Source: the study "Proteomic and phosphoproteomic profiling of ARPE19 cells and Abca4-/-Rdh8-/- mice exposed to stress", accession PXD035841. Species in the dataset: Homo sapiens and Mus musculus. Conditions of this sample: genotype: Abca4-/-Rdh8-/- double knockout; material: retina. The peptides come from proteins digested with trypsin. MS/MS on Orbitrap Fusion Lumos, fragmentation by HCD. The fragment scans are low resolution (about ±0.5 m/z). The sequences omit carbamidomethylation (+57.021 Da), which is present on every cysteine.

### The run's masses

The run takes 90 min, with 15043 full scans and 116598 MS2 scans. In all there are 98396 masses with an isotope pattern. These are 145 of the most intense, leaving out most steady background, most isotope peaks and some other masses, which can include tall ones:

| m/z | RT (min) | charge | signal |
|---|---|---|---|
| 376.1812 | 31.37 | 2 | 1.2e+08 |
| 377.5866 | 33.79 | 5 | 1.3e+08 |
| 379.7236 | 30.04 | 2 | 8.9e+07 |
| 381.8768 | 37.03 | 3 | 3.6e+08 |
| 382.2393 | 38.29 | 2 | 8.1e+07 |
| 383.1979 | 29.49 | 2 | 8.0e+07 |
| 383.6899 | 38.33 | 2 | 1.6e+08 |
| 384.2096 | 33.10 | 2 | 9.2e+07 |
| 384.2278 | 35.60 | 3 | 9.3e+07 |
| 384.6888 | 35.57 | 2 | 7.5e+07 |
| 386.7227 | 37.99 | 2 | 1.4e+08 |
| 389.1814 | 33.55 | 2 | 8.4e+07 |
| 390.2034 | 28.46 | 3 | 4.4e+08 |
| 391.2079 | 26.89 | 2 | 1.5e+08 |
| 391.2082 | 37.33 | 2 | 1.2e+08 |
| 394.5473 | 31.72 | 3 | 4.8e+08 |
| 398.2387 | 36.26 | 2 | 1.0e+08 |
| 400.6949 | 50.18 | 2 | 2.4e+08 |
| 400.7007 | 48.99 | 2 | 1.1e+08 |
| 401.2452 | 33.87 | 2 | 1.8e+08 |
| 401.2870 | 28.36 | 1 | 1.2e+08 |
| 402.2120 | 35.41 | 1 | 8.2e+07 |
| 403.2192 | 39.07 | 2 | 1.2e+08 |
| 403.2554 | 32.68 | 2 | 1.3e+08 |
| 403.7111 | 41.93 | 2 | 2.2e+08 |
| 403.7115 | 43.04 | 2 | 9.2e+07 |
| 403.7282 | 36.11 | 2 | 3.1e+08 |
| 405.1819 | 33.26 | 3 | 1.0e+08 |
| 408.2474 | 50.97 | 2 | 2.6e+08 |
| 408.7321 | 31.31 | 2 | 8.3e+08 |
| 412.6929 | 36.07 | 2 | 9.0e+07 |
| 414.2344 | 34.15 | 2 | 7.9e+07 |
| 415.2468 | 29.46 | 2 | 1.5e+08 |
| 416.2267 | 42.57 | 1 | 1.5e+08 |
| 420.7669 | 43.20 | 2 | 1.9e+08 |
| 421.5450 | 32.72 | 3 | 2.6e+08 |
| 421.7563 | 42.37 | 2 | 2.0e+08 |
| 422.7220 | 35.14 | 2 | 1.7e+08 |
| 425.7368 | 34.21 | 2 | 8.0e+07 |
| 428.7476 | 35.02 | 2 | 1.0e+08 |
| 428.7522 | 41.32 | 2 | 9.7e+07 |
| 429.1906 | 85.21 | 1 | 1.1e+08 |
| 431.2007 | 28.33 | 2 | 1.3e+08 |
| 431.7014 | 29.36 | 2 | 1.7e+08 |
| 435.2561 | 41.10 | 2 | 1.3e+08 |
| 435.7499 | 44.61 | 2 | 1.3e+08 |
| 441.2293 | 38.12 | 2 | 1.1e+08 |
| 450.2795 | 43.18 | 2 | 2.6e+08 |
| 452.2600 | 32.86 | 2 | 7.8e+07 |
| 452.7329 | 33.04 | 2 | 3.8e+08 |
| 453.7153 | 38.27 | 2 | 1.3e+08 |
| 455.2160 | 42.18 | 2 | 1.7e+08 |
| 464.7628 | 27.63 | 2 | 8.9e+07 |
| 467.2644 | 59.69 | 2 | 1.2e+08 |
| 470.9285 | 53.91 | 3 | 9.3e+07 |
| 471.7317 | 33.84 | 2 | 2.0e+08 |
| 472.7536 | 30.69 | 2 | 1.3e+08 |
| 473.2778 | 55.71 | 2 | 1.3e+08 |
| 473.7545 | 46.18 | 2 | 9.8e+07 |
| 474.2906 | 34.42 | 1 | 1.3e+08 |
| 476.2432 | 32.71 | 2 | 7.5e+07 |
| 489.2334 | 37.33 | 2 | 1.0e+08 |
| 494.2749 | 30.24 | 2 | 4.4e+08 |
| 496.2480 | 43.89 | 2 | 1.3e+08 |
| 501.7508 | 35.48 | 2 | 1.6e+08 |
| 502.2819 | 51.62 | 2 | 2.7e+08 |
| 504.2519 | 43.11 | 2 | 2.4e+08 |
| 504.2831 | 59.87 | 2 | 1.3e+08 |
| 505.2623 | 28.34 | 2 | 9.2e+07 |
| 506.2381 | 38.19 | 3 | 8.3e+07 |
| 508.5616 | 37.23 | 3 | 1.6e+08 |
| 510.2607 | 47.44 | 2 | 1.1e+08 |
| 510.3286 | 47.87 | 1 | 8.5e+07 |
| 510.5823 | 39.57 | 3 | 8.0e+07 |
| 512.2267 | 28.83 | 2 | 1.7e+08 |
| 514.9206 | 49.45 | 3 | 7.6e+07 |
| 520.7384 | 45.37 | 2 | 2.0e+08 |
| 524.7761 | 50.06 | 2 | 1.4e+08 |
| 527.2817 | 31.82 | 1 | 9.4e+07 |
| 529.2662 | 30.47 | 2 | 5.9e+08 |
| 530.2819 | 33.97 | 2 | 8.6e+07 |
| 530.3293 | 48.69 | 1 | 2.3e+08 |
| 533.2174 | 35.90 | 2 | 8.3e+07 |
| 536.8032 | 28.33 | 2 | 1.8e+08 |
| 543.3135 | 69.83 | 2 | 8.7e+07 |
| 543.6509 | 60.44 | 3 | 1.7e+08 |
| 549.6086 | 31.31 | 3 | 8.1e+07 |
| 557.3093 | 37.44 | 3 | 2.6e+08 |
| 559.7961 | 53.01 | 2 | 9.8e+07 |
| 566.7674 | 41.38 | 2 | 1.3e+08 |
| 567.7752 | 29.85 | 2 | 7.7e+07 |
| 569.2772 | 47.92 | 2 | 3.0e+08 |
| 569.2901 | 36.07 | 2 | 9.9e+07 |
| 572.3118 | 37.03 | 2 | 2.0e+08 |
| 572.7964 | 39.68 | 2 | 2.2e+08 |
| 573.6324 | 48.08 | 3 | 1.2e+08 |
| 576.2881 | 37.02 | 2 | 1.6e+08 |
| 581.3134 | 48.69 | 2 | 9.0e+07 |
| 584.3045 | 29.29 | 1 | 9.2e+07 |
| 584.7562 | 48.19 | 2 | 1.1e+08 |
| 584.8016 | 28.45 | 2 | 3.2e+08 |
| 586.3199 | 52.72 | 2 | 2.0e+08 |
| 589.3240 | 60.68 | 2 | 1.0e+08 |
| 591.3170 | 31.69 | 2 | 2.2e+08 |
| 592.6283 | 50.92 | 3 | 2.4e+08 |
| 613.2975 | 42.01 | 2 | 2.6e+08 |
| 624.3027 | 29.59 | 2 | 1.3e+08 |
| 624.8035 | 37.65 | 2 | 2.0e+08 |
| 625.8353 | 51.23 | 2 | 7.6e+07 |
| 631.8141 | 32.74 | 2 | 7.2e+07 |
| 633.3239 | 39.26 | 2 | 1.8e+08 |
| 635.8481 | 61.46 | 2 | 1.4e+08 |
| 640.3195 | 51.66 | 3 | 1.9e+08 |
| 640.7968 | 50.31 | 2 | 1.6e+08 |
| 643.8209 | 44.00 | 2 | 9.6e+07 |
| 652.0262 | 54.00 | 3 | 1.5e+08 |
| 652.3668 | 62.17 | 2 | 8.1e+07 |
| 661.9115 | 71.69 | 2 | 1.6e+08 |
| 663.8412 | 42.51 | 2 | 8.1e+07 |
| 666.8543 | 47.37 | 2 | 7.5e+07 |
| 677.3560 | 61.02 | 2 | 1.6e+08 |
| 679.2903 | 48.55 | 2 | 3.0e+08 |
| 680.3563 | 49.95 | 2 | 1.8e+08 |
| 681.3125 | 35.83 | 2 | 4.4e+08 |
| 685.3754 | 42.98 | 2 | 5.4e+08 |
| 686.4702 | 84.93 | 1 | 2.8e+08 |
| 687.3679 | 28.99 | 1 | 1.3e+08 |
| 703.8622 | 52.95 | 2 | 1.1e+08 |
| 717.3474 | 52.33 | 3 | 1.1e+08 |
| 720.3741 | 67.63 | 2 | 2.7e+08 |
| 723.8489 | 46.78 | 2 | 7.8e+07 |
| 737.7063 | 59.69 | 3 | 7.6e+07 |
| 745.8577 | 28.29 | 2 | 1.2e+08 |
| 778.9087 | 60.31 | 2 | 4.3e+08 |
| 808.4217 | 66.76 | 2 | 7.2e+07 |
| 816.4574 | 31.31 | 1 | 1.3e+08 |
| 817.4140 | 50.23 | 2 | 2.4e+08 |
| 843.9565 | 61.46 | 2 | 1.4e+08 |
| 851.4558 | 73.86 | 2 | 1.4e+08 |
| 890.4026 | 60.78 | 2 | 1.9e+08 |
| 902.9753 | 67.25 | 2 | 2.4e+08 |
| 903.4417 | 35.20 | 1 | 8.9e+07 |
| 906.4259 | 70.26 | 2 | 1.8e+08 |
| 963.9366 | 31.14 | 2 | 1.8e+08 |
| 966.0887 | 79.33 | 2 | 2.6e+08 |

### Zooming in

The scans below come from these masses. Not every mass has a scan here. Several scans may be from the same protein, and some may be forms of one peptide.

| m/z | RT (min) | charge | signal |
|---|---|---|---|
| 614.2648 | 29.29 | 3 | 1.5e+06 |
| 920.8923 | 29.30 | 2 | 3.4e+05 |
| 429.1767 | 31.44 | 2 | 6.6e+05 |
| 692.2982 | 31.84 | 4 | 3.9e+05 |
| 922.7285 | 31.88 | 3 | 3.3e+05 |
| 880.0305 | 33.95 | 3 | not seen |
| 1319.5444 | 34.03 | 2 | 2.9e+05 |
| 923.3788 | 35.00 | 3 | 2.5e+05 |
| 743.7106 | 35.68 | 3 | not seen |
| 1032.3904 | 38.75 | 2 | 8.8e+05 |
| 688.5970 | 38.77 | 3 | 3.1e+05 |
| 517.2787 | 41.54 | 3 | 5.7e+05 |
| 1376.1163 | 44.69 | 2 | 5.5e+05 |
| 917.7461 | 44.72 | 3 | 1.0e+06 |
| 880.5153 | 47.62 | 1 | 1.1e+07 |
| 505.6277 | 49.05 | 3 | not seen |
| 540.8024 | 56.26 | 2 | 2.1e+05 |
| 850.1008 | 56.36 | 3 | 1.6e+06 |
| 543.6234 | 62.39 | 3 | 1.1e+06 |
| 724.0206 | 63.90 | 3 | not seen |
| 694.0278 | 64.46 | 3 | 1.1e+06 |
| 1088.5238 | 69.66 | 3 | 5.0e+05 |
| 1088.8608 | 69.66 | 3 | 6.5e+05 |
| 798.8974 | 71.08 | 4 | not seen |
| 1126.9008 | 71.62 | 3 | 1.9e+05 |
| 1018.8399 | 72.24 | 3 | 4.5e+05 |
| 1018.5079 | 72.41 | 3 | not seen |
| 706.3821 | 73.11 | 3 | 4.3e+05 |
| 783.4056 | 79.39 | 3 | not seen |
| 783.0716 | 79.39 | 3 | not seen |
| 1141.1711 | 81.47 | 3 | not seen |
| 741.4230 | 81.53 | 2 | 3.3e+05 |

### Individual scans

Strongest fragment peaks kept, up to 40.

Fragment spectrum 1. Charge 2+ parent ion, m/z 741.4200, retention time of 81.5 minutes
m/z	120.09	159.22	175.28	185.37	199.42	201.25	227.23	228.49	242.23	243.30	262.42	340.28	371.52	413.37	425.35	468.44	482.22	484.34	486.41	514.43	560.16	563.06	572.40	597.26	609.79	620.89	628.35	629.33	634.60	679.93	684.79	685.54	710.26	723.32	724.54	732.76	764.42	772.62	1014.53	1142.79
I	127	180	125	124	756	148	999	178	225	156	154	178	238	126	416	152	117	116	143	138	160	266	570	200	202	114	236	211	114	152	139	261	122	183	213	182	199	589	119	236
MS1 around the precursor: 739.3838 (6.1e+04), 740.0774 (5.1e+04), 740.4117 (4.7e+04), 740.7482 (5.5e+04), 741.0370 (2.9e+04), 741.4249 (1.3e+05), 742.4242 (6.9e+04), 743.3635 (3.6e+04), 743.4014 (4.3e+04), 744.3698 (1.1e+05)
Identified fragments:
175.28 y_1+ +R
262.42 y_2+ +S
425.35 y_3+ +Y
572.40 y_4+ +F
685.54 y_5+ +L
772.62 y_6+ +S
1014.53 y_8+ +EL
1142.79 y_9+ +Q
227.23 b_2+ +LL
340.28 b_3+ +L
468.44 b_4+ +Q
597.26 b_5+ +E
563.06 y_9-H2O++
199.42 a_2+
732.76 p-H2O++
120.09 immonium F
Best candidate: LLLQELSLFYSR 99%
From: MAGUK p55 subfamily member 4 (Mpp4, Q6P7F1)

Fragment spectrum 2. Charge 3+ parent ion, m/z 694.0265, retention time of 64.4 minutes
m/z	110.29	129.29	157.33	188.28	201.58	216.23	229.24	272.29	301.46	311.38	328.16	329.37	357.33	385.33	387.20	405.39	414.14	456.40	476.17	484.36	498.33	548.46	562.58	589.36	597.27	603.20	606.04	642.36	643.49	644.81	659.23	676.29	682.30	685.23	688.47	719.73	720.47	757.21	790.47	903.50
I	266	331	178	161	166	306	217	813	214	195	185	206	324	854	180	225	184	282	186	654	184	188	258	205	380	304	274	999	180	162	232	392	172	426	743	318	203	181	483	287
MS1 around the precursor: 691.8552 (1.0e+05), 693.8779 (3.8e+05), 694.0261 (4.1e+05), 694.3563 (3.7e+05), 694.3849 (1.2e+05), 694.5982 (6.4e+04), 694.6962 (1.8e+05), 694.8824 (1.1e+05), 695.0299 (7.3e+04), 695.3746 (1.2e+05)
Identified fragments:
642.36 y_6+
216.23 b_2+ +NT
329.37 b_3+ +I
562.58 b_9++
606.04 b_10++ +S
719.73 b_12++ +LD
229.24 y_2-NH3+
311.38 b_3-H2O+
188.28 a_2+ or y_3++
688.47 p-H2O+++
110.29 immonium H
643.49 y_6+ iso1
Best candidate: NTIYHLMLHSLDPLGEAR 40%
From: Sodium/potassium/calcium exchanger 1 (Slc24a1, Q91WD8), if the peptide is right

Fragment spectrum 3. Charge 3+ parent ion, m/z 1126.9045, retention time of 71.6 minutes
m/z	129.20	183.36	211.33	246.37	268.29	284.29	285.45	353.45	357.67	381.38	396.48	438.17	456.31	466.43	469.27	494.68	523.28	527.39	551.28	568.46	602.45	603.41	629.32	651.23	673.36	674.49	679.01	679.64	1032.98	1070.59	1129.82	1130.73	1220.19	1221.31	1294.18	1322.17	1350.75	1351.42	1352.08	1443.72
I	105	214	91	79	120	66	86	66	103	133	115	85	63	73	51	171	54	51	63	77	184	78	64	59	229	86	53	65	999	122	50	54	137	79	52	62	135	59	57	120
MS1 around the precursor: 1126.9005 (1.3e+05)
Identified fragments:
246.37 y_2+ +VK
602.45 y_5+ +PCV
673.36 y_6+ +A
438.17 y_8++ +SD
1220.19 y_23++
1322.17 y_25++ +GF
1350.75 y_26++ +G
1032.98 y_30+++
1070.59 y_31+++ +L
284.29 b_3+ +LGL
381.38 b_4+ +P
494.68 b_5+ +I
551.28 b_6+ +G
679.64 b_7+ +Q
129.20 y_1-H2O+
353.45 a_4+
466.43 a_5+
1129.82 a_12+
603.41 y_5+ iso1
674.49 y_6+ iso1
Best candidate: LGLPIGQGGFGCIYLADTN[Deamidated]SSKPVGSDAPCVVK 30%; LGLPIGQGGFGCIYLADTNSSKPVGSDAPCVVK isolated at M+1 15%
From: Serine/threonine-protein kinase VRK1 (Vrk1, Q80X41), if the peptide is right

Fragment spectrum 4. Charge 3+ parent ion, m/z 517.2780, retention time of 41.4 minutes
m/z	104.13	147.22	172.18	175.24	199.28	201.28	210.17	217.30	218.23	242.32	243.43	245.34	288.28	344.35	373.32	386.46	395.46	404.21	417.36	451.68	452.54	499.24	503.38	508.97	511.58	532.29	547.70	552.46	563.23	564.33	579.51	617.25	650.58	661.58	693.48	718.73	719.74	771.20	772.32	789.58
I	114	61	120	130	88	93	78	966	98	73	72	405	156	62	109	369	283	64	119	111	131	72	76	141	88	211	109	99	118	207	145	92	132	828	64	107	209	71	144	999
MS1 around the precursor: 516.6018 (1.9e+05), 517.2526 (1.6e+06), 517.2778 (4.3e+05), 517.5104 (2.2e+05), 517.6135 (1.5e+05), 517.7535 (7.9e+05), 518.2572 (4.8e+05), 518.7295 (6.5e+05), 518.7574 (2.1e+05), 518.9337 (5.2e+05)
Identified fragments:
147.22 y_1+ +K
552.46 y_5+
547.70 y_11++
661.58 y_13++ +DI
718.73 y_14++ +D
344.35 b_3+ +IDD
771.20 b_8+
386.46 b_8++
693.48 b_14-H2O++
Best candidate: IDDIADGAVKPPPNK 45%; VTSRGLFKENNER 10%
From: Hepatoma-derived growth factor-related protein 2 (Hdgfl2, Q3UMU9), if the peptide is right

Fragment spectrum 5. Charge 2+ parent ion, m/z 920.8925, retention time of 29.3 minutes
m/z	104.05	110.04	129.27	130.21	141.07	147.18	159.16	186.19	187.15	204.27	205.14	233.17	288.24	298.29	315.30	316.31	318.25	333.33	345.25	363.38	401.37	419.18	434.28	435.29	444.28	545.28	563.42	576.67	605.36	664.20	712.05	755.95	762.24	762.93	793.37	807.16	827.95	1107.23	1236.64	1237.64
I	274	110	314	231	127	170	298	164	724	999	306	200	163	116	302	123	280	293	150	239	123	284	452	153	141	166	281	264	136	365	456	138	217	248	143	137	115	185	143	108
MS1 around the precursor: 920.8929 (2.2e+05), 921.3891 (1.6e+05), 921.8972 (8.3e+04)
Identified fragments:
147.18 y_1+ +K
204.27 y_2+ +G
333.33 y_3+ +E
434.28 y_4+ +T
563.42 y_5+ +E
664.20 y_6+ +T
793.37 y_7+ +E
1236.64 y_11+
712.05 y_13++ +GE
827.95 y_15++ +MT
187.15 b_2+ +GE
318.25 b_3+ +M
419.18 b_4+ +T
605.36 b_6+ +GE
129.27 y_1-H2O+
186.19 y_2-H2O+
315.30 y_3-H2O+
401.37 b_4-H2O+
159.16 a_2+
545.28 y_5-H2O+ or y_10-H2O++
104.05 immonium M
435.29 y_4+ iso1
1237.64 y_11+ iso1
Best candidate: GEMTGEEGEKETETEGK 99%
From: Sodium/potassium/calcium exchanger 1 (Slc24a1, Q91WD8)

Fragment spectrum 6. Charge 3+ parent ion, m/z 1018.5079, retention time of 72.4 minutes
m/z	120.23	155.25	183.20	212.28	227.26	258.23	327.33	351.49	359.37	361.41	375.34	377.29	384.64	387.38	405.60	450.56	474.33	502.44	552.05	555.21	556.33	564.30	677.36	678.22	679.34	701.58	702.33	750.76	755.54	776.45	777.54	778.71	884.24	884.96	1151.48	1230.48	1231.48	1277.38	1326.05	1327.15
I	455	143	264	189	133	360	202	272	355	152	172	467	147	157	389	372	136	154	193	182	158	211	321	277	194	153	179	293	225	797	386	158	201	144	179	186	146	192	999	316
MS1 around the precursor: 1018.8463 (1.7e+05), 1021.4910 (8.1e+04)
Identified fragments:
361.41 y_3+ +VDK
552.05 y_10++
1230.48 y_12+ +GA
702.33 y_14++ +TA
750.76 y_15++ +P
884.24 y_27+++
258.23 b_3+ +EAG
502.44 b_5+ +FP
755.54 b_8+ +PGV
183.20 b_2-H2O+
387.38 b_4-H2O+
377.29 a_4+
474.33 a_5+
120.23 immonium F
1231.48 y_12+ iso1
Best candidate: EAGFPPGVVNIVPGYGPTAGAAISSHMDVDK 90%
From: Aldehyde dehydrogenase 1A1 (Aldh1a1, P24549)

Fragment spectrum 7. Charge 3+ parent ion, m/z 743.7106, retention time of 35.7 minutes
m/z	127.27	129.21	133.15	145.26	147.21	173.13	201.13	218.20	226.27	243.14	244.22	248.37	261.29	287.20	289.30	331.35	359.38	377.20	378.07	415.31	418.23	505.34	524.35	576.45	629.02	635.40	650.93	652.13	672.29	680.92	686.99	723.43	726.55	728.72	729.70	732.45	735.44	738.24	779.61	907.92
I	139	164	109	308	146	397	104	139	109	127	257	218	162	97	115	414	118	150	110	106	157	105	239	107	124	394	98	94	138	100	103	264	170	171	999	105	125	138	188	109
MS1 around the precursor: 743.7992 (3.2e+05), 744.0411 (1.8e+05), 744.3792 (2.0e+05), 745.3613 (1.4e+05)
Identified fragments:
147.21 y_1+ +K
331.35 y_3+ +PS
418.23 y_4+ +S
505.34 y_5+ +S
576.45 y_6+ +A
629.02 y_13++
779.61 y_16++ +TAE
907.92 y_19++ +GEA
173.13 b_2+ +TA
244.22 b_3+ +A
415.31 b_4+ +K[Carbamyl]
672.29 b_7+ +GEA
145.26 a_2+
Best candidate: TAAK[Carbamyl]GEATAERPGEAAVASSPSK 90%
From: Myristoylated alanine-rich C-kinase substrate (Marcks, P26645)

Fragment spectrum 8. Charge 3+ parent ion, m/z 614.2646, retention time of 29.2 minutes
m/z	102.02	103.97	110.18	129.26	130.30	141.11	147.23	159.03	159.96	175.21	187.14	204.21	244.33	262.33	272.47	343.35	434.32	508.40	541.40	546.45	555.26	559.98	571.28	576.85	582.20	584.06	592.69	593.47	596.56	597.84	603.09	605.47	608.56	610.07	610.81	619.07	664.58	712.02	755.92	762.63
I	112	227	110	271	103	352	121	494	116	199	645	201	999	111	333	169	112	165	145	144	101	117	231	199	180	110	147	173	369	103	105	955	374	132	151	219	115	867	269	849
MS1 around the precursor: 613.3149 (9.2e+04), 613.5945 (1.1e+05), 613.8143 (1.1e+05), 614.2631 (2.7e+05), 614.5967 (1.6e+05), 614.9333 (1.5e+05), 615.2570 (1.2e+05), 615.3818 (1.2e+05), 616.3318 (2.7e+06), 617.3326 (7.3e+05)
Same neutral mass as scan 5, in a different charge state and at about the same time. Shared peaks include scan 5's b_2+, b_6+, y_1+, y_2+, y_4+, y_6+ and y_13++.
Identified fragments:
147.23 y_1+ +K
204.21 y_2+ +G
434.32 y_4+ +TE
664.58 y_6+ +TE
619.07 y_11++
712.02 y_13++ +GE
762.63 y_14++ +T
187.14 b_2+ +GE
605.47 b_6+
159.03 a_2+
608.56 p-H2O+++
103.97 immonium M
Best candidate: GEMTGEEGEKETETEGK 99%
From: Sodium/potassium/calcium exchanger 1 (Slc24a1, Q91WD8)

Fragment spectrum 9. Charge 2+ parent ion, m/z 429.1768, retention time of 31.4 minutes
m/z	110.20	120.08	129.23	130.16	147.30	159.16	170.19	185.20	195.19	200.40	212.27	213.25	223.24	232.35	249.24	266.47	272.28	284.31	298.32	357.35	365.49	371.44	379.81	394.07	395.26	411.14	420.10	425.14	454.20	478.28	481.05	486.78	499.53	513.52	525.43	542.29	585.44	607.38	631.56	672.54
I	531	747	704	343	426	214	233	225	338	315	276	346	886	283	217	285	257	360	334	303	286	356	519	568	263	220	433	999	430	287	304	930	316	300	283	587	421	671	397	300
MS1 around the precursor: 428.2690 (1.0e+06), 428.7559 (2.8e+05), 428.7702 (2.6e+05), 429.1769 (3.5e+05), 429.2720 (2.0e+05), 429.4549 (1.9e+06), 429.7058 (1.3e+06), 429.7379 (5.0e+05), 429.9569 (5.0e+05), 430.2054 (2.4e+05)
Identified fragments:
232.35 y_2+ +GR
478.28 y_4+ +MD
607.38 y_5+ +E
223.24 a_2+
420.10 p-H2O++
Best candidate: SYEMDGR 80%
From: MAGUK p55 subfamily member 4 (Mpp4, Q6P7F1), if the peptide is right

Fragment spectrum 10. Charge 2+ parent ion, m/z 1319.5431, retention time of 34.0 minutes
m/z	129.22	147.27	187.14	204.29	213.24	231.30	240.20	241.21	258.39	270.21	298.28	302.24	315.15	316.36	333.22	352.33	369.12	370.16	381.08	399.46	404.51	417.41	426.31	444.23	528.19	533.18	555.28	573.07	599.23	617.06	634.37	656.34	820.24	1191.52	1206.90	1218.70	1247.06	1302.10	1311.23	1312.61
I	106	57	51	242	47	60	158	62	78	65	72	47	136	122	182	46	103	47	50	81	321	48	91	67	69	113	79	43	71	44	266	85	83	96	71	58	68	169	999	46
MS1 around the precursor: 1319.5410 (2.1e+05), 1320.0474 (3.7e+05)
Identified fragments:
147.27 y_1+ +K
204.29 y_2+ +G
333.22 y_3+ +E
404.51 y_4+ +A
533.18 y_5+ +E
634.37 y_6+ +T
820.24 y_8+ +GE
258.39 b_2+ +EQ
444.23 b_4+ +EG
573.07 b_5+ +E
129.22 y_1-H2O+
187.14 y_2-NH3+
315.15 y_3-H2O+
240.20 b_2-H2O+
369.12 b_3-H2O+
426.31 b_4-H2O+
555.28 b_5-H2O+
656.34 b_6-H2O+
Best candidate: EQEGETEAEGKEDEQEGETEAEGK 90%
From: Sodium/potassium/calcium exchanger 1 (Slc24a1, Q91WD8)

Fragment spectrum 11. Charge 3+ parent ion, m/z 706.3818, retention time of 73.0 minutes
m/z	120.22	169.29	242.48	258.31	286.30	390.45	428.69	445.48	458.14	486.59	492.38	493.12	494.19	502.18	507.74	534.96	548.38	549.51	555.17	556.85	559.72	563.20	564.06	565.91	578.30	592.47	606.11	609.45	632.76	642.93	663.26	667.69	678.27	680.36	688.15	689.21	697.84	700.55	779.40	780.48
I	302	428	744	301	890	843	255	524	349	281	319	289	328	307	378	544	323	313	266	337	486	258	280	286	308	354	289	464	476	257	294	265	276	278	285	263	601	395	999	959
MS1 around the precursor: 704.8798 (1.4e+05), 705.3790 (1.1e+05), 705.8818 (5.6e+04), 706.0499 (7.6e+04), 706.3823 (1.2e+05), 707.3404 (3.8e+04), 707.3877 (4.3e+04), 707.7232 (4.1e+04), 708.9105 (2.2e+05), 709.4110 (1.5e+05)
Identified fragments: none
Best candidate: unidentified

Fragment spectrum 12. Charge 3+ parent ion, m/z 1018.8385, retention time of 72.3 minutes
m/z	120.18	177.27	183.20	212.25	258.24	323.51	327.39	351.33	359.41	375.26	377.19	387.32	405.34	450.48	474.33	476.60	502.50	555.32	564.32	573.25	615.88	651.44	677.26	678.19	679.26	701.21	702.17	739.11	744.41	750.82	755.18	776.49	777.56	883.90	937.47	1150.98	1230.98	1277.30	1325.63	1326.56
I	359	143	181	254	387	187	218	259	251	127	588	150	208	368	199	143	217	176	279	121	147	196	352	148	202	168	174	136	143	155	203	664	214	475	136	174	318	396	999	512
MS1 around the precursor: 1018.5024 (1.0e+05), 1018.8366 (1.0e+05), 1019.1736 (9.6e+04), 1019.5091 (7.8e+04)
Against scan 6, the neutral mass is about 0.99 Da heavier. The peaks in common include that scan's b_3+, b_5+, y_12+, y_14++ and y_15++.
Identified fragments:
744.41 y_6+
1230.98 y_12+
615.88 y_12++
651.44 y_13++ +A
702.17 y_14++ +T
750.82 y_15++ +P
937.47 y_19++
1150.98 y_23++
1277.30 y_26++ +PGV
1325.63 y_27++ +P
258.24 b_3+ +EAG
405.34 b_4+ +F
502.50 b_5+ +P
183.20 b_2-H2O+
387.32 b_4-H2O+
474.33 a_5+
120.18 immonium F
Best candidate: EAGFPPGVVN[Deamidated]IVPGYGPTAGAAISSHMDVDK 70%; EAGFPPGVVNIVPGYGPTAGAAISSHMDVDK isolated at M+1 10%
From: Aldehyde dehydrogenase 1A1 (Aldh1a1, P24549), if the peptide is right

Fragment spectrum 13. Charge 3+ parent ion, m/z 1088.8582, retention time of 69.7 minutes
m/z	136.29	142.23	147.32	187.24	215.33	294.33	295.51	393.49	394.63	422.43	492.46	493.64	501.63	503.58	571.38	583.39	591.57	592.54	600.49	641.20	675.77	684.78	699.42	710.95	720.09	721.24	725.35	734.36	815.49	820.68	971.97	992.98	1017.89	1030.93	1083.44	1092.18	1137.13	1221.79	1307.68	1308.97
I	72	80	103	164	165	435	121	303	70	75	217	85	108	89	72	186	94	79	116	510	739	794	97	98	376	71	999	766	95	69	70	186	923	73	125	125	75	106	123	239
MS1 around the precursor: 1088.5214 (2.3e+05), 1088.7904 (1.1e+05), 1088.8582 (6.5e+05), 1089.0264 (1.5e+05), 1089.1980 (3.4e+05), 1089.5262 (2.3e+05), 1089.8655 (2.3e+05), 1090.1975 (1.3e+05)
Identified fragments:
147.32 y_1+ +K
294.33 y_2+ +F
393.49 y_3+ +V
492.46 y_4+ +V
591.57 y_5+ +V
820.68 y_7+ +TQ
1307.68 y_12+
710.95 y_13++ +L
215.33 b_2+ +LT
187.24 a_2+
136.29 immonium Y
394.63 y_3+ iso1
493.64 y_4+ iso1
Best candidate: LTPPVQEEMGHCDSVYLSEVGDTQVVVFK isolated at M+1 75%; LTPPVQ[Deamidated]EEMGHCDSVYLSEVGDTQVVVFK 10%
From: T-complex protein 1 subunit theta (Cct8, P42932)

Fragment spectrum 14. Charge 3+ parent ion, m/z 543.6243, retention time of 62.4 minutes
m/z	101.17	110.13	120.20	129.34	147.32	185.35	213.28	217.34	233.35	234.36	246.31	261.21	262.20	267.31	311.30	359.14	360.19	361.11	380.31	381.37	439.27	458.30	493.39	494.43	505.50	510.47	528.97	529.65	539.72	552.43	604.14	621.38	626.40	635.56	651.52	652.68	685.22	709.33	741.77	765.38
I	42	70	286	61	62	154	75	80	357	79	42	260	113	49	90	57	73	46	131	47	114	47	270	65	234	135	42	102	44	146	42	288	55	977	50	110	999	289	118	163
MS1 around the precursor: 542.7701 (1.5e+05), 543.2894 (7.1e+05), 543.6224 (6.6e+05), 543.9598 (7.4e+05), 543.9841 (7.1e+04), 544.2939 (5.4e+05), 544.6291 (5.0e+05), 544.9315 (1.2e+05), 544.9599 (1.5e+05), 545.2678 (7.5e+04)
Identified fragments:
261.21 y_2+ +NK
360.19 y_3+ +V
765.38 y_14++
359.14 b_3+ +VCV
529.65 b_10++
635.56 b_12++ +VL
741.77 b_14++ +VN
626.40 b_12-H2O++
685.22 b_13++ or y_13++
Best candidate: VCVNDAGGQRVLVNK 90%
From: Semaphorin-3G (Sema3g, Q4LFA9)

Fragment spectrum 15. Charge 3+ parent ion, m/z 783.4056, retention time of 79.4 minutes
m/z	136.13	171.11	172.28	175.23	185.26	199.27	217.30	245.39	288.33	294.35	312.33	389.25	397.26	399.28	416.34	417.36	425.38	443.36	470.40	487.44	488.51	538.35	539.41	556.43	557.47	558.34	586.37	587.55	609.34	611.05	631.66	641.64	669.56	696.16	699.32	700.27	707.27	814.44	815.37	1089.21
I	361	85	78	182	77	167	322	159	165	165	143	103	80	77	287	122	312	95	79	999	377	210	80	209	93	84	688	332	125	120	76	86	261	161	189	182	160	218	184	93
Identified fragments:
175.23 y_1+ +R
288.33 y_2+ +L
416.34 y_3+ +Q
487.44 y_4+ +A
586.37 y_5+ +V
814.44 y_7+ +DL
443.36 b_4+
556.43 b_5+ +I
669.56 b_6+ +I
399.28 y_3-NH3+
470.40 y_4-NH3+
425.38 b_4-H2O+
538.35 b_5-H2O+
217.30 a_2+
136.13 immonium Y
488.51 y_4+ iso1
539.41 b_5-H2O+ iso1
557.47 b_5+ iso1
587.55 y_5+ iso1
Best candidate: MLPTIIADNAGYDSADLVAQLR isolated at M+1 90%
From: T-complex protein 1 subunit beta (Cct2, P80314)

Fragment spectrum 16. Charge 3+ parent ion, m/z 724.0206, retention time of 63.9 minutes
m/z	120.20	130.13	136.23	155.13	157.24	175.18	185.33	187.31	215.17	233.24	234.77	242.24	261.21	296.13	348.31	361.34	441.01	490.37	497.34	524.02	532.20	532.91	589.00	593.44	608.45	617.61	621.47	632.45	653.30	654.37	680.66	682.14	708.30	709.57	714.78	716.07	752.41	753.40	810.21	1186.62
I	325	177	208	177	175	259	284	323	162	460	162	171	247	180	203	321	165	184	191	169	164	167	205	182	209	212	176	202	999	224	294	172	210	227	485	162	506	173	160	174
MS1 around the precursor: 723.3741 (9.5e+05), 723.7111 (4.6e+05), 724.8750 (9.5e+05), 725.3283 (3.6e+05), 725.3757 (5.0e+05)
Identified fragments:
361.34 b_4+
524.02 b_5+ +Y
589.00 b_11++
709.57 b_13++ +IK
752.41 b_14++ +S
130.13 y_1-NH3+
242.24 y_2-H2O+
120.20 immonium F
136.23 immonium Y
Best candidate: DMGGYSTTTDFIKSVIGHLQ 50%
From: Isocitrate dehydrogenase [NAD] subunit beta, mitochondrial (IDH3B, O43837, Homo sapiens), if the peptide is right

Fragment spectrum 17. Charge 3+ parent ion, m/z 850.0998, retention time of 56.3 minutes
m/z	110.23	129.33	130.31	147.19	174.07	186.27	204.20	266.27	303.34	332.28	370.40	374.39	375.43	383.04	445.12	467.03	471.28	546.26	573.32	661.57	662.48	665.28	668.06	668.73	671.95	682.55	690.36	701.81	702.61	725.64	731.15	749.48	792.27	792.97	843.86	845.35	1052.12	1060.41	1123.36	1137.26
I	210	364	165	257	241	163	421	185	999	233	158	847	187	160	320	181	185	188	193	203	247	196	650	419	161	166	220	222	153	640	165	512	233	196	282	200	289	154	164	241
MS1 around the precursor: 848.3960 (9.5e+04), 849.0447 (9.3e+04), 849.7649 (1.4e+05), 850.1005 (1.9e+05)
Identified fragments:
147.19 y_1+ +K
204.20 y_2+ +G
332.28 y_4+ +GA
573.32 y_7+ +GPS
661.57 y_14++
690.36 y_15++ +G
725.64 y_16++ +A
668.06 y_21+++
1052.12 y_22++ +T
701.81 y_22+++
1123.36 y_24++ +AA
749.48 y_24+++
792.27 y_25+++ +E
186.27 y_2-H2O+
110.23 immonium H
Best candidate: [Carbamyl]-MEAATHQVGMAGPRPVVLSGPSGAGK 30%
From: Guanylate kinase (Guk1, E9Q7K1), if the peptide is right

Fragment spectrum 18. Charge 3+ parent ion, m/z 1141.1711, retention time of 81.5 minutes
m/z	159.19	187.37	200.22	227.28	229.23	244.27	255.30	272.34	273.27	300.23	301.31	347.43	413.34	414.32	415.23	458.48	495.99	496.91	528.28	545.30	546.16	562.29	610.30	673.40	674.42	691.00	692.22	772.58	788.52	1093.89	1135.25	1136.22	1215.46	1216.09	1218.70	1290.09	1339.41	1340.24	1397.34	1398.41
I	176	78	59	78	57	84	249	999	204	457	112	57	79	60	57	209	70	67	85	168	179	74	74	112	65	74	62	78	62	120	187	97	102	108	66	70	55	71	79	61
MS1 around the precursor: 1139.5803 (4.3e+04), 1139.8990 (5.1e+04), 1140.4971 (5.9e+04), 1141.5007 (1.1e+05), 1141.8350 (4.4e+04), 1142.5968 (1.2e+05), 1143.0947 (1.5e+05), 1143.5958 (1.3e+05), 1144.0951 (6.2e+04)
Identified fragments:
458.48 y_4+
545.30 y_5+ +S
673.40 y_6+ +K
788.52 y_7+ +D
495.99 y_9++ +SD
1218.70 y_11+ +EV
610.30 y_11++
1093.89 y_18++
772.58 y_19+++ +E
1215.46 y_20++ +N
1339.41 y_22++ +TF
300.23 b_2+ +WI
413.34 b_3+ +L
528.28 b_4+ +D
1216.09 b_19++
244.27 y_2-H2O+
272.34 a_2+
1135.25 p-H2O+++
159.19 immonium W
674.42 y_6+ iso1
Best candidate: WILDTDTFNEWMNEEDYEVSDDKSPVSR isolated at M+1 50%; WILDTDTFNEWMN[Deamidated]EEDYEVSDDKSPVSR 25%; WILDTDTFN[Deamidated]EWMNEEDYEVSDDKSPVSR 5%
From: SWI/SNF complex subunit SMARCC2 (Smarcc2, Q6PDG5)

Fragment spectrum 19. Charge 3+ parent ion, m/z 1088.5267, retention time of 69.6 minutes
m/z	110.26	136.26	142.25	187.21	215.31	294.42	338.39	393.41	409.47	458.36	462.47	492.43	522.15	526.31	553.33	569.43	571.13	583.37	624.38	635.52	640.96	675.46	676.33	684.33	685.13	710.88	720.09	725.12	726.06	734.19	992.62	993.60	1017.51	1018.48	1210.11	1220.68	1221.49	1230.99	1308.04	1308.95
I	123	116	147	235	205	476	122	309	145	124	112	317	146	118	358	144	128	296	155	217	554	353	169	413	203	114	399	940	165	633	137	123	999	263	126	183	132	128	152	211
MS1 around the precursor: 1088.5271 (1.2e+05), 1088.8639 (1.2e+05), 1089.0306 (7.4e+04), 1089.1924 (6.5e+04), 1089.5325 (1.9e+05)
Identified fragments:
294.42 y_2+ +FK
393.41 y_3+ +V
492.43 y_4+ +V
992.62 y_9+
1220.68 y_11+ +EV
1308.04 y_12+ +S
1017.51 y_27+++
215.31 b_2+ +LT
409.47 b_4+ +PP
187.21 a_2+
110.26 immonium H
136.26 immonium Y
1221.49 y_11+ iso1
Best candidate: LTPPVQEEMGHCDSVYLSEVGDTQVVVFK 90%
From: T-complex protein 1 subunit theta (Cct8, P42932)

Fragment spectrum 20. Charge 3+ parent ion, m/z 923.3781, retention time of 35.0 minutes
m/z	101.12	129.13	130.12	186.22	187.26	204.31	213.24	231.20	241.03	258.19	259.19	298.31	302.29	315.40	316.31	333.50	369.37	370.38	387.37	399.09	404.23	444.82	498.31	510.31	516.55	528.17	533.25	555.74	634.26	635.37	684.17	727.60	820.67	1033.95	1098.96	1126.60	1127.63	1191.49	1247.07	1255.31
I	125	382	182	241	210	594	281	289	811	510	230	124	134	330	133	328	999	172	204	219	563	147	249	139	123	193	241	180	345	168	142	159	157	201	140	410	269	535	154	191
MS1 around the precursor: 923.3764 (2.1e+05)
Identified fragments:
204.31 y_2+ +GK
333.50 y_3+ +E
404.23 y_4+ +A
533.25 y_5+ +E
634.26 y_6+ +T
820.67 y_8+ +GE
1126.60 y_21++
1255.31 y_23++ +QE
387.37 b_3+ +EEQ
129.13 y_1-H2O+
186.22 y_2-H2O+
241.03 b_2-H2O+
369.37 b_3-H2O+
498.31 b_4-H2O+
231.20 a_2+
370.38 b_3-H2O+ iso1
635.37 y_6+ iso1
Best candidate: EEQEGETEAEGKEDEQEGETEAEGK isolated at M+1 50%; EEQEGETEAEGKEDEQ[Deamidated]EGETEAEGK 35%
From: Sodium/potassium/calcium exchanger 1 (Slc24a1, Q91WD8)

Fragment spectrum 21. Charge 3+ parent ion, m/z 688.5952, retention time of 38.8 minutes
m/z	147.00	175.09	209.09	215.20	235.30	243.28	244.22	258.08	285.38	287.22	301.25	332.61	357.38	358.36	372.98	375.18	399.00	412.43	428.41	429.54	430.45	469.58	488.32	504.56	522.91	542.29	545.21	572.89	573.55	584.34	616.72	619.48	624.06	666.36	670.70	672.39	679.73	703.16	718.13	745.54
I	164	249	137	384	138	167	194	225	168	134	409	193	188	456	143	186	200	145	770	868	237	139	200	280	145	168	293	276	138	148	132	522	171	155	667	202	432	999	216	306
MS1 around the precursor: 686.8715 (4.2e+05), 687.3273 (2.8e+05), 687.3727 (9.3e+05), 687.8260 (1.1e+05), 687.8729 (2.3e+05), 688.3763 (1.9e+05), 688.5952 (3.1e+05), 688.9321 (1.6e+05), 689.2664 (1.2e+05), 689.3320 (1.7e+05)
Identified fragments:
175.09 y_1+ +R
375.18 y_3+ +AE
504.56 y_4+ +E
619.48 y_5+ +D
703.16 y_12++
301.25 b_3+ +GDQ
545.21 b_5+ +ED
287.22 y_2-NH3+
Best candidate: GDQEDDPGCQEDVDEAER 99%
From: Sodium/potassium/calcium exchanger 1 (Slc24a1, Q91WD8)

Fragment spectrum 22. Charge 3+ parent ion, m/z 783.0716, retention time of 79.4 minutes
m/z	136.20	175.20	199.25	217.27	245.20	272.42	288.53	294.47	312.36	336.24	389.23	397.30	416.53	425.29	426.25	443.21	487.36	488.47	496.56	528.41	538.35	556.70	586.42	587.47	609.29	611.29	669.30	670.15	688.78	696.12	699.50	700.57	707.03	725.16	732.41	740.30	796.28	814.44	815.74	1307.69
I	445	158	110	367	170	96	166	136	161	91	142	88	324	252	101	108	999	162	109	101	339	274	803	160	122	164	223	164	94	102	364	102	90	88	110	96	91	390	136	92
Identified fragments:
175.20 y_1+ +R
416.53 y_3+ +QL
487.36 y_4+ +A
586.42 y_5+ +V
699.50 y_6+ +L
814.44 y_7+ +D
1307.69 y_12+
245.20 b_2+ +ML
443.21 b_4+ +PT
669.30 b_6+ +II
740.30 b_7+ +A
688.78 b_13++
425.29 b_4-H2O+
538.35 b_5-H2O+
217.27 a_2+
528.41 a_5+
136.20 immonium Y
426.25 b_4-H2O+ iso1
488.47 y_4+ iso1
587.47 y_5+ iso1
700.57 y_6+ iso1
Best candidate: MLPTIIADNAGYDSADLVAQLR 99%
From: T-complex protein 1 subunit beta (Cct2, P80314)

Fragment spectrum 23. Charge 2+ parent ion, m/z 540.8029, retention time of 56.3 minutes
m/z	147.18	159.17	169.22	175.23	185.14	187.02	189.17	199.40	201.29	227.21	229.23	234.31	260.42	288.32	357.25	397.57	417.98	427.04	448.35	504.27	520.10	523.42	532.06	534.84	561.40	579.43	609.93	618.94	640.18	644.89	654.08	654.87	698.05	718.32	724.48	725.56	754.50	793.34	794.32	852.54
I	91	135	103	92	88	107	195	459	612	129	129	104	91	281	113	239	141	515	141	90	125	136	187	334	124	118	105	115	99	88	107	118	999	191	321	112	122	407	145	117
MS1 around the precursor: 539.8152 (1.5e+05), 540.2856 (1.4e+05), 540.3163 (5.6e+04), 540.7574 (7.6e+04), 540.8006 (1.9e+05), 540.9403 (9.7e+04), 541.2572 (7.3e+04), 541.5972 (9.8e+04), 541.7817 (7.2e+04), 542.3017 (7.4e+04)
Identified fragments:
147.18 y_1+ +K
234.31 y_2+ +S
448.35 y_4+ +TI
561.40 y_5+ +I
724.48 y_6+ +Y
852.54 y_7+ +Q
427.04 y_7++
229.23 b_2+ +DL
357.25 b_3+ +Q
201.29 a_2+
532.06 p-H2O++
725.56 y_6+ iso1
Best candidate: DLQYITISK 85%
From: Afadin (Afdn, Q9QZQ1)

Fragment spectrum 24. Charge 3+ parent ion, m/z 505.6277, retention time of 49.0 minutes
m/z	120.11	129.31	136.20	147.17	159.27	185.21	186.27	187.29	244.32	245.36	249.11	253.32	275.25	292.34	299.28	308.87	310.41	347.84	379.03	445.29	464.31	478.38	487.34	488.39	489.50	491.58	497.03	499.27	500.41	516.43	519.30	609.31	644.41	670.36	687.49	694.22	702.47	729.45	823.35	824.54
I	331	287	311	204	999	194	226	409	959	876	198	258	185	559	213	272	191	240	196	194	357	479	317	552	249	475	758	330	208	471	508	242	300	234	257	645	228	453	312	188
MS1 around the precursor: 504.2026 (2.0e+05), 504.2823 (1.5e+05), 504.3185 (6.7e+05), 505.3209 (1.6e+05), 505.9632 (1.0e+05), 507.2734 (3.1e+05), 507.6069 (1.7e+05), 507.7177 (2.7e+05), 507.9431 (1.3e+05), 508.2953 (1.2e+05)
Identified fragments:
147.17 y_1+ +K
275.25 y_2+ +Q
445.29 y_4+ +AV
516.43 y_5+ +A
687.49 y_6+ +K[Carbamyl]
694.22 y_12++
519.30 b_4+
308.87 b_5++ +P
729.45 b_6+ +L
120.11 immonium F
Best candidate: KQDFPLVK[Carbamyl]AAVQK 90%
From: V-type proton ATPase subunit E 1 (Atp6v1e1, P50518)

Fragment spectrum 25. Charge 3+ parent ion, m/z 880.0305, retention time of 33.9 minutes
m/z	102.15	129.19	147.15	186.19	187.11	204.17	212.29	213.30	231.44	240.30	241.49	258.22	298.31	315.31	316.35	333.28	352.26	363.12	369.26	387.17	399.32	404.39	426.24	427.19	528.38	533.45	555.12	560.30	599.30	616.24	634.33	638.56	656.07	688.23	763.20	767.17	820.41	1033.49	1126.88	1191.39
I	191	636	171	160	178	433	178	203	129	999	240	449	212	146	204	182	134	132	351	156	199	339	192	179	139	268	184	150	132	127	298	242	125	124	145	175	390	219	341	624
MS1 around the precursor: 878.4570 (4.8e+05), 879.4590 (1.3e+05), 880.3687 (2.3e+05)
Same neutral mass as scan 10, at another charge and at about the same time. Shared peaks include that scan's b_2+, y_1+, y_2+, y_3+, y_4+, y_5+, y_6+ and y_8+.
Identified fragments:
147.15 y_1+ +K
204.17 y_2+ +G
333.28 y_3+ +E
404.39 y_4+ +A
533.45 y_5+ +E
634.33 y_6+ +T
763.20 y_7+ +E
820.41 y_8+ +G
656.07 y_18+++
1033.49 y_19++ +T
1126.88 y_21++ +GE
1191.39 y_22++ +E
258.22 b_2+ +EQ
387.17 b_3+ +E
129.19 y_1-H2O+
186.19 y_2-H2O+
187.11 y_2-NH3+
315.31 y_3-H2O+
316.35 y_3-NH3+
616.24 y_6-H2O+
240.30 b_2-H2O+
369.26 b_3-H2O+
426.24 b_4-H2O+
102.15 a_1+
Best candidate: EQEGETEAEGKEDEQEGETEAEGK 90%
From: Sodium/potassium/calcium exchanger 1 (Slc24a1, Q91WD8)

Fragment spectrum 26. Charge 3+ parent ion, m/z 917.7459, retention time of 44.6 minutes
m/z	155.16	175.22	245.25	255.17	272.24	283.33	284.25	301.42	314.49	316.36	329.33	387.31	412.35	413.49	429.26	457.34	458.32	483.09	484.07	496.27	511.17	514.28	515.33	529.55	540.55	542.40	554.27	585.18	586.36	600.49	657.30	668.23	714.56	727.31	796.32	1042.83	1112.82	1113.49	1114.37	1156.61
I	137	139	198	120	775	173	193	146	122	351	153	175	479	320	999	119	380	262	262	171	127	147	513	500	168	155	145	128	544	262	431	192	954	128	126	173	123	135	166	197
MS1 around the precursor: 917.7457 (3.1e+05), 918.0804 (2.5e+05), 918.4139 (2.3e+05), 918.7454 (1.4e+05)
Identified fragments:
175.22 y_1+ +R
272.24 y_2+ +P
515.33 y_5+ +GGE
586.36 y_6+ +A
714.56 y_8+ +GA
1156.61 y_14+
245.25 b_2+ +DE
316.36 b_3+ +A
387.31 b_4+ +A
529.55 b_6+ +AA
600.49 b_7+ +A
1113.49 b_14+
329.33 y_7++ or b_8++
458.32 y_4+ or b_5+
657.30 y_7+ or b_8+
1042.83 y_12+ or b_13+
Best candidate: DEAAAAAGGEGAAAPGEQAGGAGAEGAAGGEPR 99%
From: Myristoylated alanine-rich C-kinase substrate (Marcks, P26645)

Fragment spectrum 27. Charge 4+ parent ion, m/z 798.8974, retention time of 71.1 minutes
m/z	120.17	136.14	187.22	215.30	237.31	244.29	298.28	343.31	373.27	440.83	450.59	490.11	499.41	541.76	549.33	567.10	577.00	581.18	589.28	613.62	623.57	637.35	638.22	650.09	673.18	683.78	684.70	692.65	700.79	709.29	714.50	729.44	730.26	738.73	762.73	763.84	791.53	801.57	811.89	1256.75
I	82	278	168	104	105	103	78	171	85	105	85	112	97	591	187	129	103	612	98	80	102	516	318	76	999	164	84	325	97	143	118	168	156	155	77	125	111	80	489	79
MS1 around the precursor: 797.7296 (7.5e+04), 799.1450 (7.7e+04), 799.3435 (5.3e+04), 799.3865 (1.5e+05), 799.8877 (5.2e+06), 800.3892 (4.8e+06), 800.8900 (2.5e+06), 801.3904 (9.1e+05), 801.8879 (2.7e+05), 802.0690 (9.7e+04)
Identified fragments:
490.11 y_4+
637.35 y_5+ +F
811.89 y_15++
541.76 y_15+++
801.57 b_8+
499.41 b_10++ +PV
729.44 b_14++
373.27 y_3-H2O+
1256.75 b_12-NH3+
120.17 immonium F
136.14 immonium Y
Best candidate: SPEEGAETPVYLALLPPDAEGPHGQFVQ[Deamidated]DK 30%
From: Carbonyl reductase [NADPH] 1 (Cbr1, P48758), if the peptide is right

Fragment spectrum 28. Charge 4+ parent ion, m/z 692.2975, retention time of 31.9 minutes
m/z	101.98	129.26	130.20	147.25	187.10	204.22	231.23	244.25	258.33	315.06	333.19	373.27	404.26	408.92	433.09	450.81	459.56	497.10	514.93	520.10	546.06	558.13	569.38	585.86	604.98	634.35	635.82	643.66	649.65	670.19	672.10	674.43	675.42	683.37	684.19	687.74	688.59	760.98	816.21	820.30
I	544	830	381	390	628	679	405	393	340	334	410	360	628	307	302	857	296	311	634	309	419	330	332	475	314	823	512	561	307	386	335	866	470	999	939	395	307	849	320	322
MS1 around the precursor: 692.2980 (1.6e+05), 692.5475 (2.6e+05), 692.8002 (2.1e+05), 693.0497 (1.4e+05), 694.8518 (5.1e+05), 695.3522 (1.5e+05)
Identified fragments:
147.25 y_1+ +K
204.22 y_2+ +G
333.19 y_3+ +E
404.26 y_4+ +A
634.35 y_6+ +TE
820.30 y_8+ +GE
760.98 y_14++
244.25 b_2+ +KD
373.27 b_3+ +E
408.92 b_7++
459.56 b_8++ +T
Best candidate: KDEQEGETEAEGKEEQEGETEAEGK 99%
From: Sodium/potassium/calcium exchanger 1 (Slc24a1, Q91WD8)

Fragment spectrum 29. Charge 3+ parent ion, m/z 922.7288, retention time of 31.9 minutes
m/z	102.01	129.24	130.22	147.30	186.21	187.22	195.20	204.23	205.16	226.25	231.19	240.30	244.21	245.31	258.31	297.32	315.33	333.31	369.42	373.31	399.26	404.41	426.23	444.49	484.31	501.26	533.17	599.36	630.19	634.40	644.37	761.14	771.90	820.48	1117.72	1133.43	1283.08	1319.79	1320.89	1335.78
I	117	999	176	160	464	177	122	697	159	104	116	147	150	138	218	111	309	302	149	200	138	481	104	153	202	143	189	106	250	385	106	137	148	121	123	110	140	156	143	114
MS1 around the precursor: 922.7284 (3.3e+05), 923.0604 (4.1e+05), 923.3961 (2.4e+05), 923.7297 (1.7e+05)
The same neutral mass as scan 28, at another charge and at about the same time. Shared peaks include scan 28's b_3+, y_1+, y_2+, y_3+, y_4+, y_6+, y_8+ and y_14++.
Identified fragments:
147.30 y_1+ +K
204.23 y_2+ +G
333.31 y_3+ +E
404.41 y_4+ +A
533.17 y_5+ +E
634.40 y_6+ +T
820.48 y_8+ +GE
1335.78 y_12+
761.14 y_14++ +GK
1133.43 y_21++
1319.79 y_24++ +DEQ
244.21 b_2+ +KD
373.31 b_3+ +E
501.26 b_4+ +Q
630.19 b_5+ +E
129.24 y_1-H2O+
186.21 y_2-H2O+
226.25 b_2-H2O+
484.31 b_4-NH3+
771.90 b_14-H2O++
315.33 y_3-H2O+ or b_5++
1117.72 b_20++ or b_10+
Best candidate: KDEQEGETEAEGKEEQEGETEAEGK 99%
From: Sodium/potassium/calcium exchanger 1 (Slc24a1, Q91WD8)

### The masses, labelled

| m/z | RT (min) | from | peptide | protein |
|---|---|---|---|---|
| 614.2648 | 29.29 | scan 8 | GEMTGEEGEKETETEGK | Slc24a1 |
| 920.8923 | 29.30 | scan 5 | GEMTGEEGEKETETEGK | Slc24a1 |
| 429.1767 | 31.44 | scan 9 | SYEMDGR (uncertain) | Mpp4, if the peptide is right |
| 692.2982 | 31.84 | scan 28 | KDEQEGETEAEGKEEQEGETEAEGK | Slc24a1 |
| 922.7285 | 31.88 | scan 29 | KDEQEGETEAEGKEEQEGETEAEGK | Slc24a1 |
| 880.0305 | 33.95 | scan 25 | EQEGETEAEGKEDEQEGETEAEGK | Slc24a1 |
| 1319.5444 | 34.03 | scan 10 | EQEGETEAEGKEDEQEGETEAEGK | Slc24a1 |
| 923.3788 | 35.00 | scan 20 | EEQEGETEAEGKEDEQEGETEAEGK isolated at M+1 (uncertain) | Slc24a1 |
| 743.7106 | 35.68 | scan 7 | TAAK[Carbamyl]GEATAERPGEAAVASSPSK | Marcks |
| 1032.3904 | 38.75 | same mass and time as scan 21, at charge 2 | GDQEDDPGCQEDVDEAER | Slc24a1 |
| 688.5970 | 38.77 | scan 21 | GDQEDDPGCQEDVDEAER | Slc24a1 |
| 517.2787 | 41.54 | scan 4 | IDDIADGAVKPPPNK (only a guess) | Hdgfl2, if the peptide is right |
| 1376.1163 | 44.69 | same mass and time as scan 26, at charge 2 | DEAAAAAGGEGAAAPGEQAGGAGAEGAAGGEPR | Marcks |
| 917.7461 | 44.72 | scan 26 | DEAAAAAGGEGAAAPGEQAGGAGAEGAAGGEPR | Marcks |
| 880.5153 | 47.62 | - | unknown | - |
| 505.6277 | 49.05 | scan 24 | KQDFPLVK[Carbamyl]AAVQK | Atp6v1e1 |
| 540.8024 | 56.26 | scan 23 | DLQYITISK | Afdn |
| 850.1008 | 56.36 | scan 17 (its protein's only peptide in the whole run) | [Carbamyl]-MEAATHQVGMAGPRPVVLSGPSGAGK (only a guess) | Guk1, if the peptide is right (rests on one peptide) |
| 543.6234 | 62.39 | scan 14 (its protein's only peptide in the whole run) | VCVNDAGGQRVLVNK | Sema3g (rests on one peptide) |
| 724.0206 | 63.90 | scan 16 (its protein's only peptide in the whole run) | DMGGYSTTTDFIKSVIGHLQ (only a guess) | IDH3B, if the peptide is right (rests on one peptide) |
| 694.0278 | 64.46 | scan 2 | NTIYHLMLHSLDPLGEAR (only a guess) | Slc24a1, if the peptide is right |
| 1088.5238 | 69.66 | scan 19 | LTPPVQEEMGHCDSVYLSEVGDTQVVVFK | Cct8 |
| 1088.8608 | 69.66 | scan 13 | LTPPVQEEMGHCDSVYLSEVGDTQVVVFK isolated at M+1 (modification uncertain) | Cct8 |
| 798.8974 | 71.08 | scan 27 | SPEEGAETPVYLALLPPDAEGPHGQFVQ[Deamidated]DK (only a guess) | Cbr1, if the peptide is right |
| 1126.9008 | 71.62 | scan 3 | LGLPIGQGGFGCIYLADTN[Deamidated]SSKPVGSDAPCVVK (only a guess) | Vrk1, if the peptide is right |
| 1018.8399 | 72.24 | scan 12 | EAGFPPGVVN[Deamidated]IVPGYGPTAGAAISSHMDVDK (uncertain) | Aldh1a1, if the peptide is right |
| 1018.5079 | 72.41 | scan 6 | EAGFPPGVVNIVPGYGPTAGAAISSHMDVDK | Aldh1a1 |
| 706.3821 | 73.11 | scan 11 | unknown | - |
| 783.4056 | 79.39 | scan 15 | MLPTIIADNAGYDSADLVAQLR isolated at M+1 | Cct2 |
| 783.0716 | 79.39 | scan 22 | MLPTIIADNAGYDSADLVAQLR | Cct2 |
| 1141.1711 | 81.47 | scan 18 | WILDTDTFNEWMNEEDYEVSDDKSPVSR isolated at M+1 (modification uncertain) | Smarcc2 |
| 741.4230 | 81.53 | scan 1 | LLLQELSLFYSR | Mpp4 |

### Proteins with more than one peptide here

- Scans 5, 8, 10, 20, 21, 25, 28 and 29: 5 peptides of Sodium/potassium/calcium exchanger 1 (Slc24a1, Q91WD8). These scans cover residues 701-718, 720-736 and 763-824 of its 1130 residues. Scan 2 may belong here too.
- Scans 7 and 26: 2 peptides of Myristoylated alanine-rich C-kinase substrate (Marcks, P26645). These scans cover residues 8-30 and 187-219 of its 309 residues.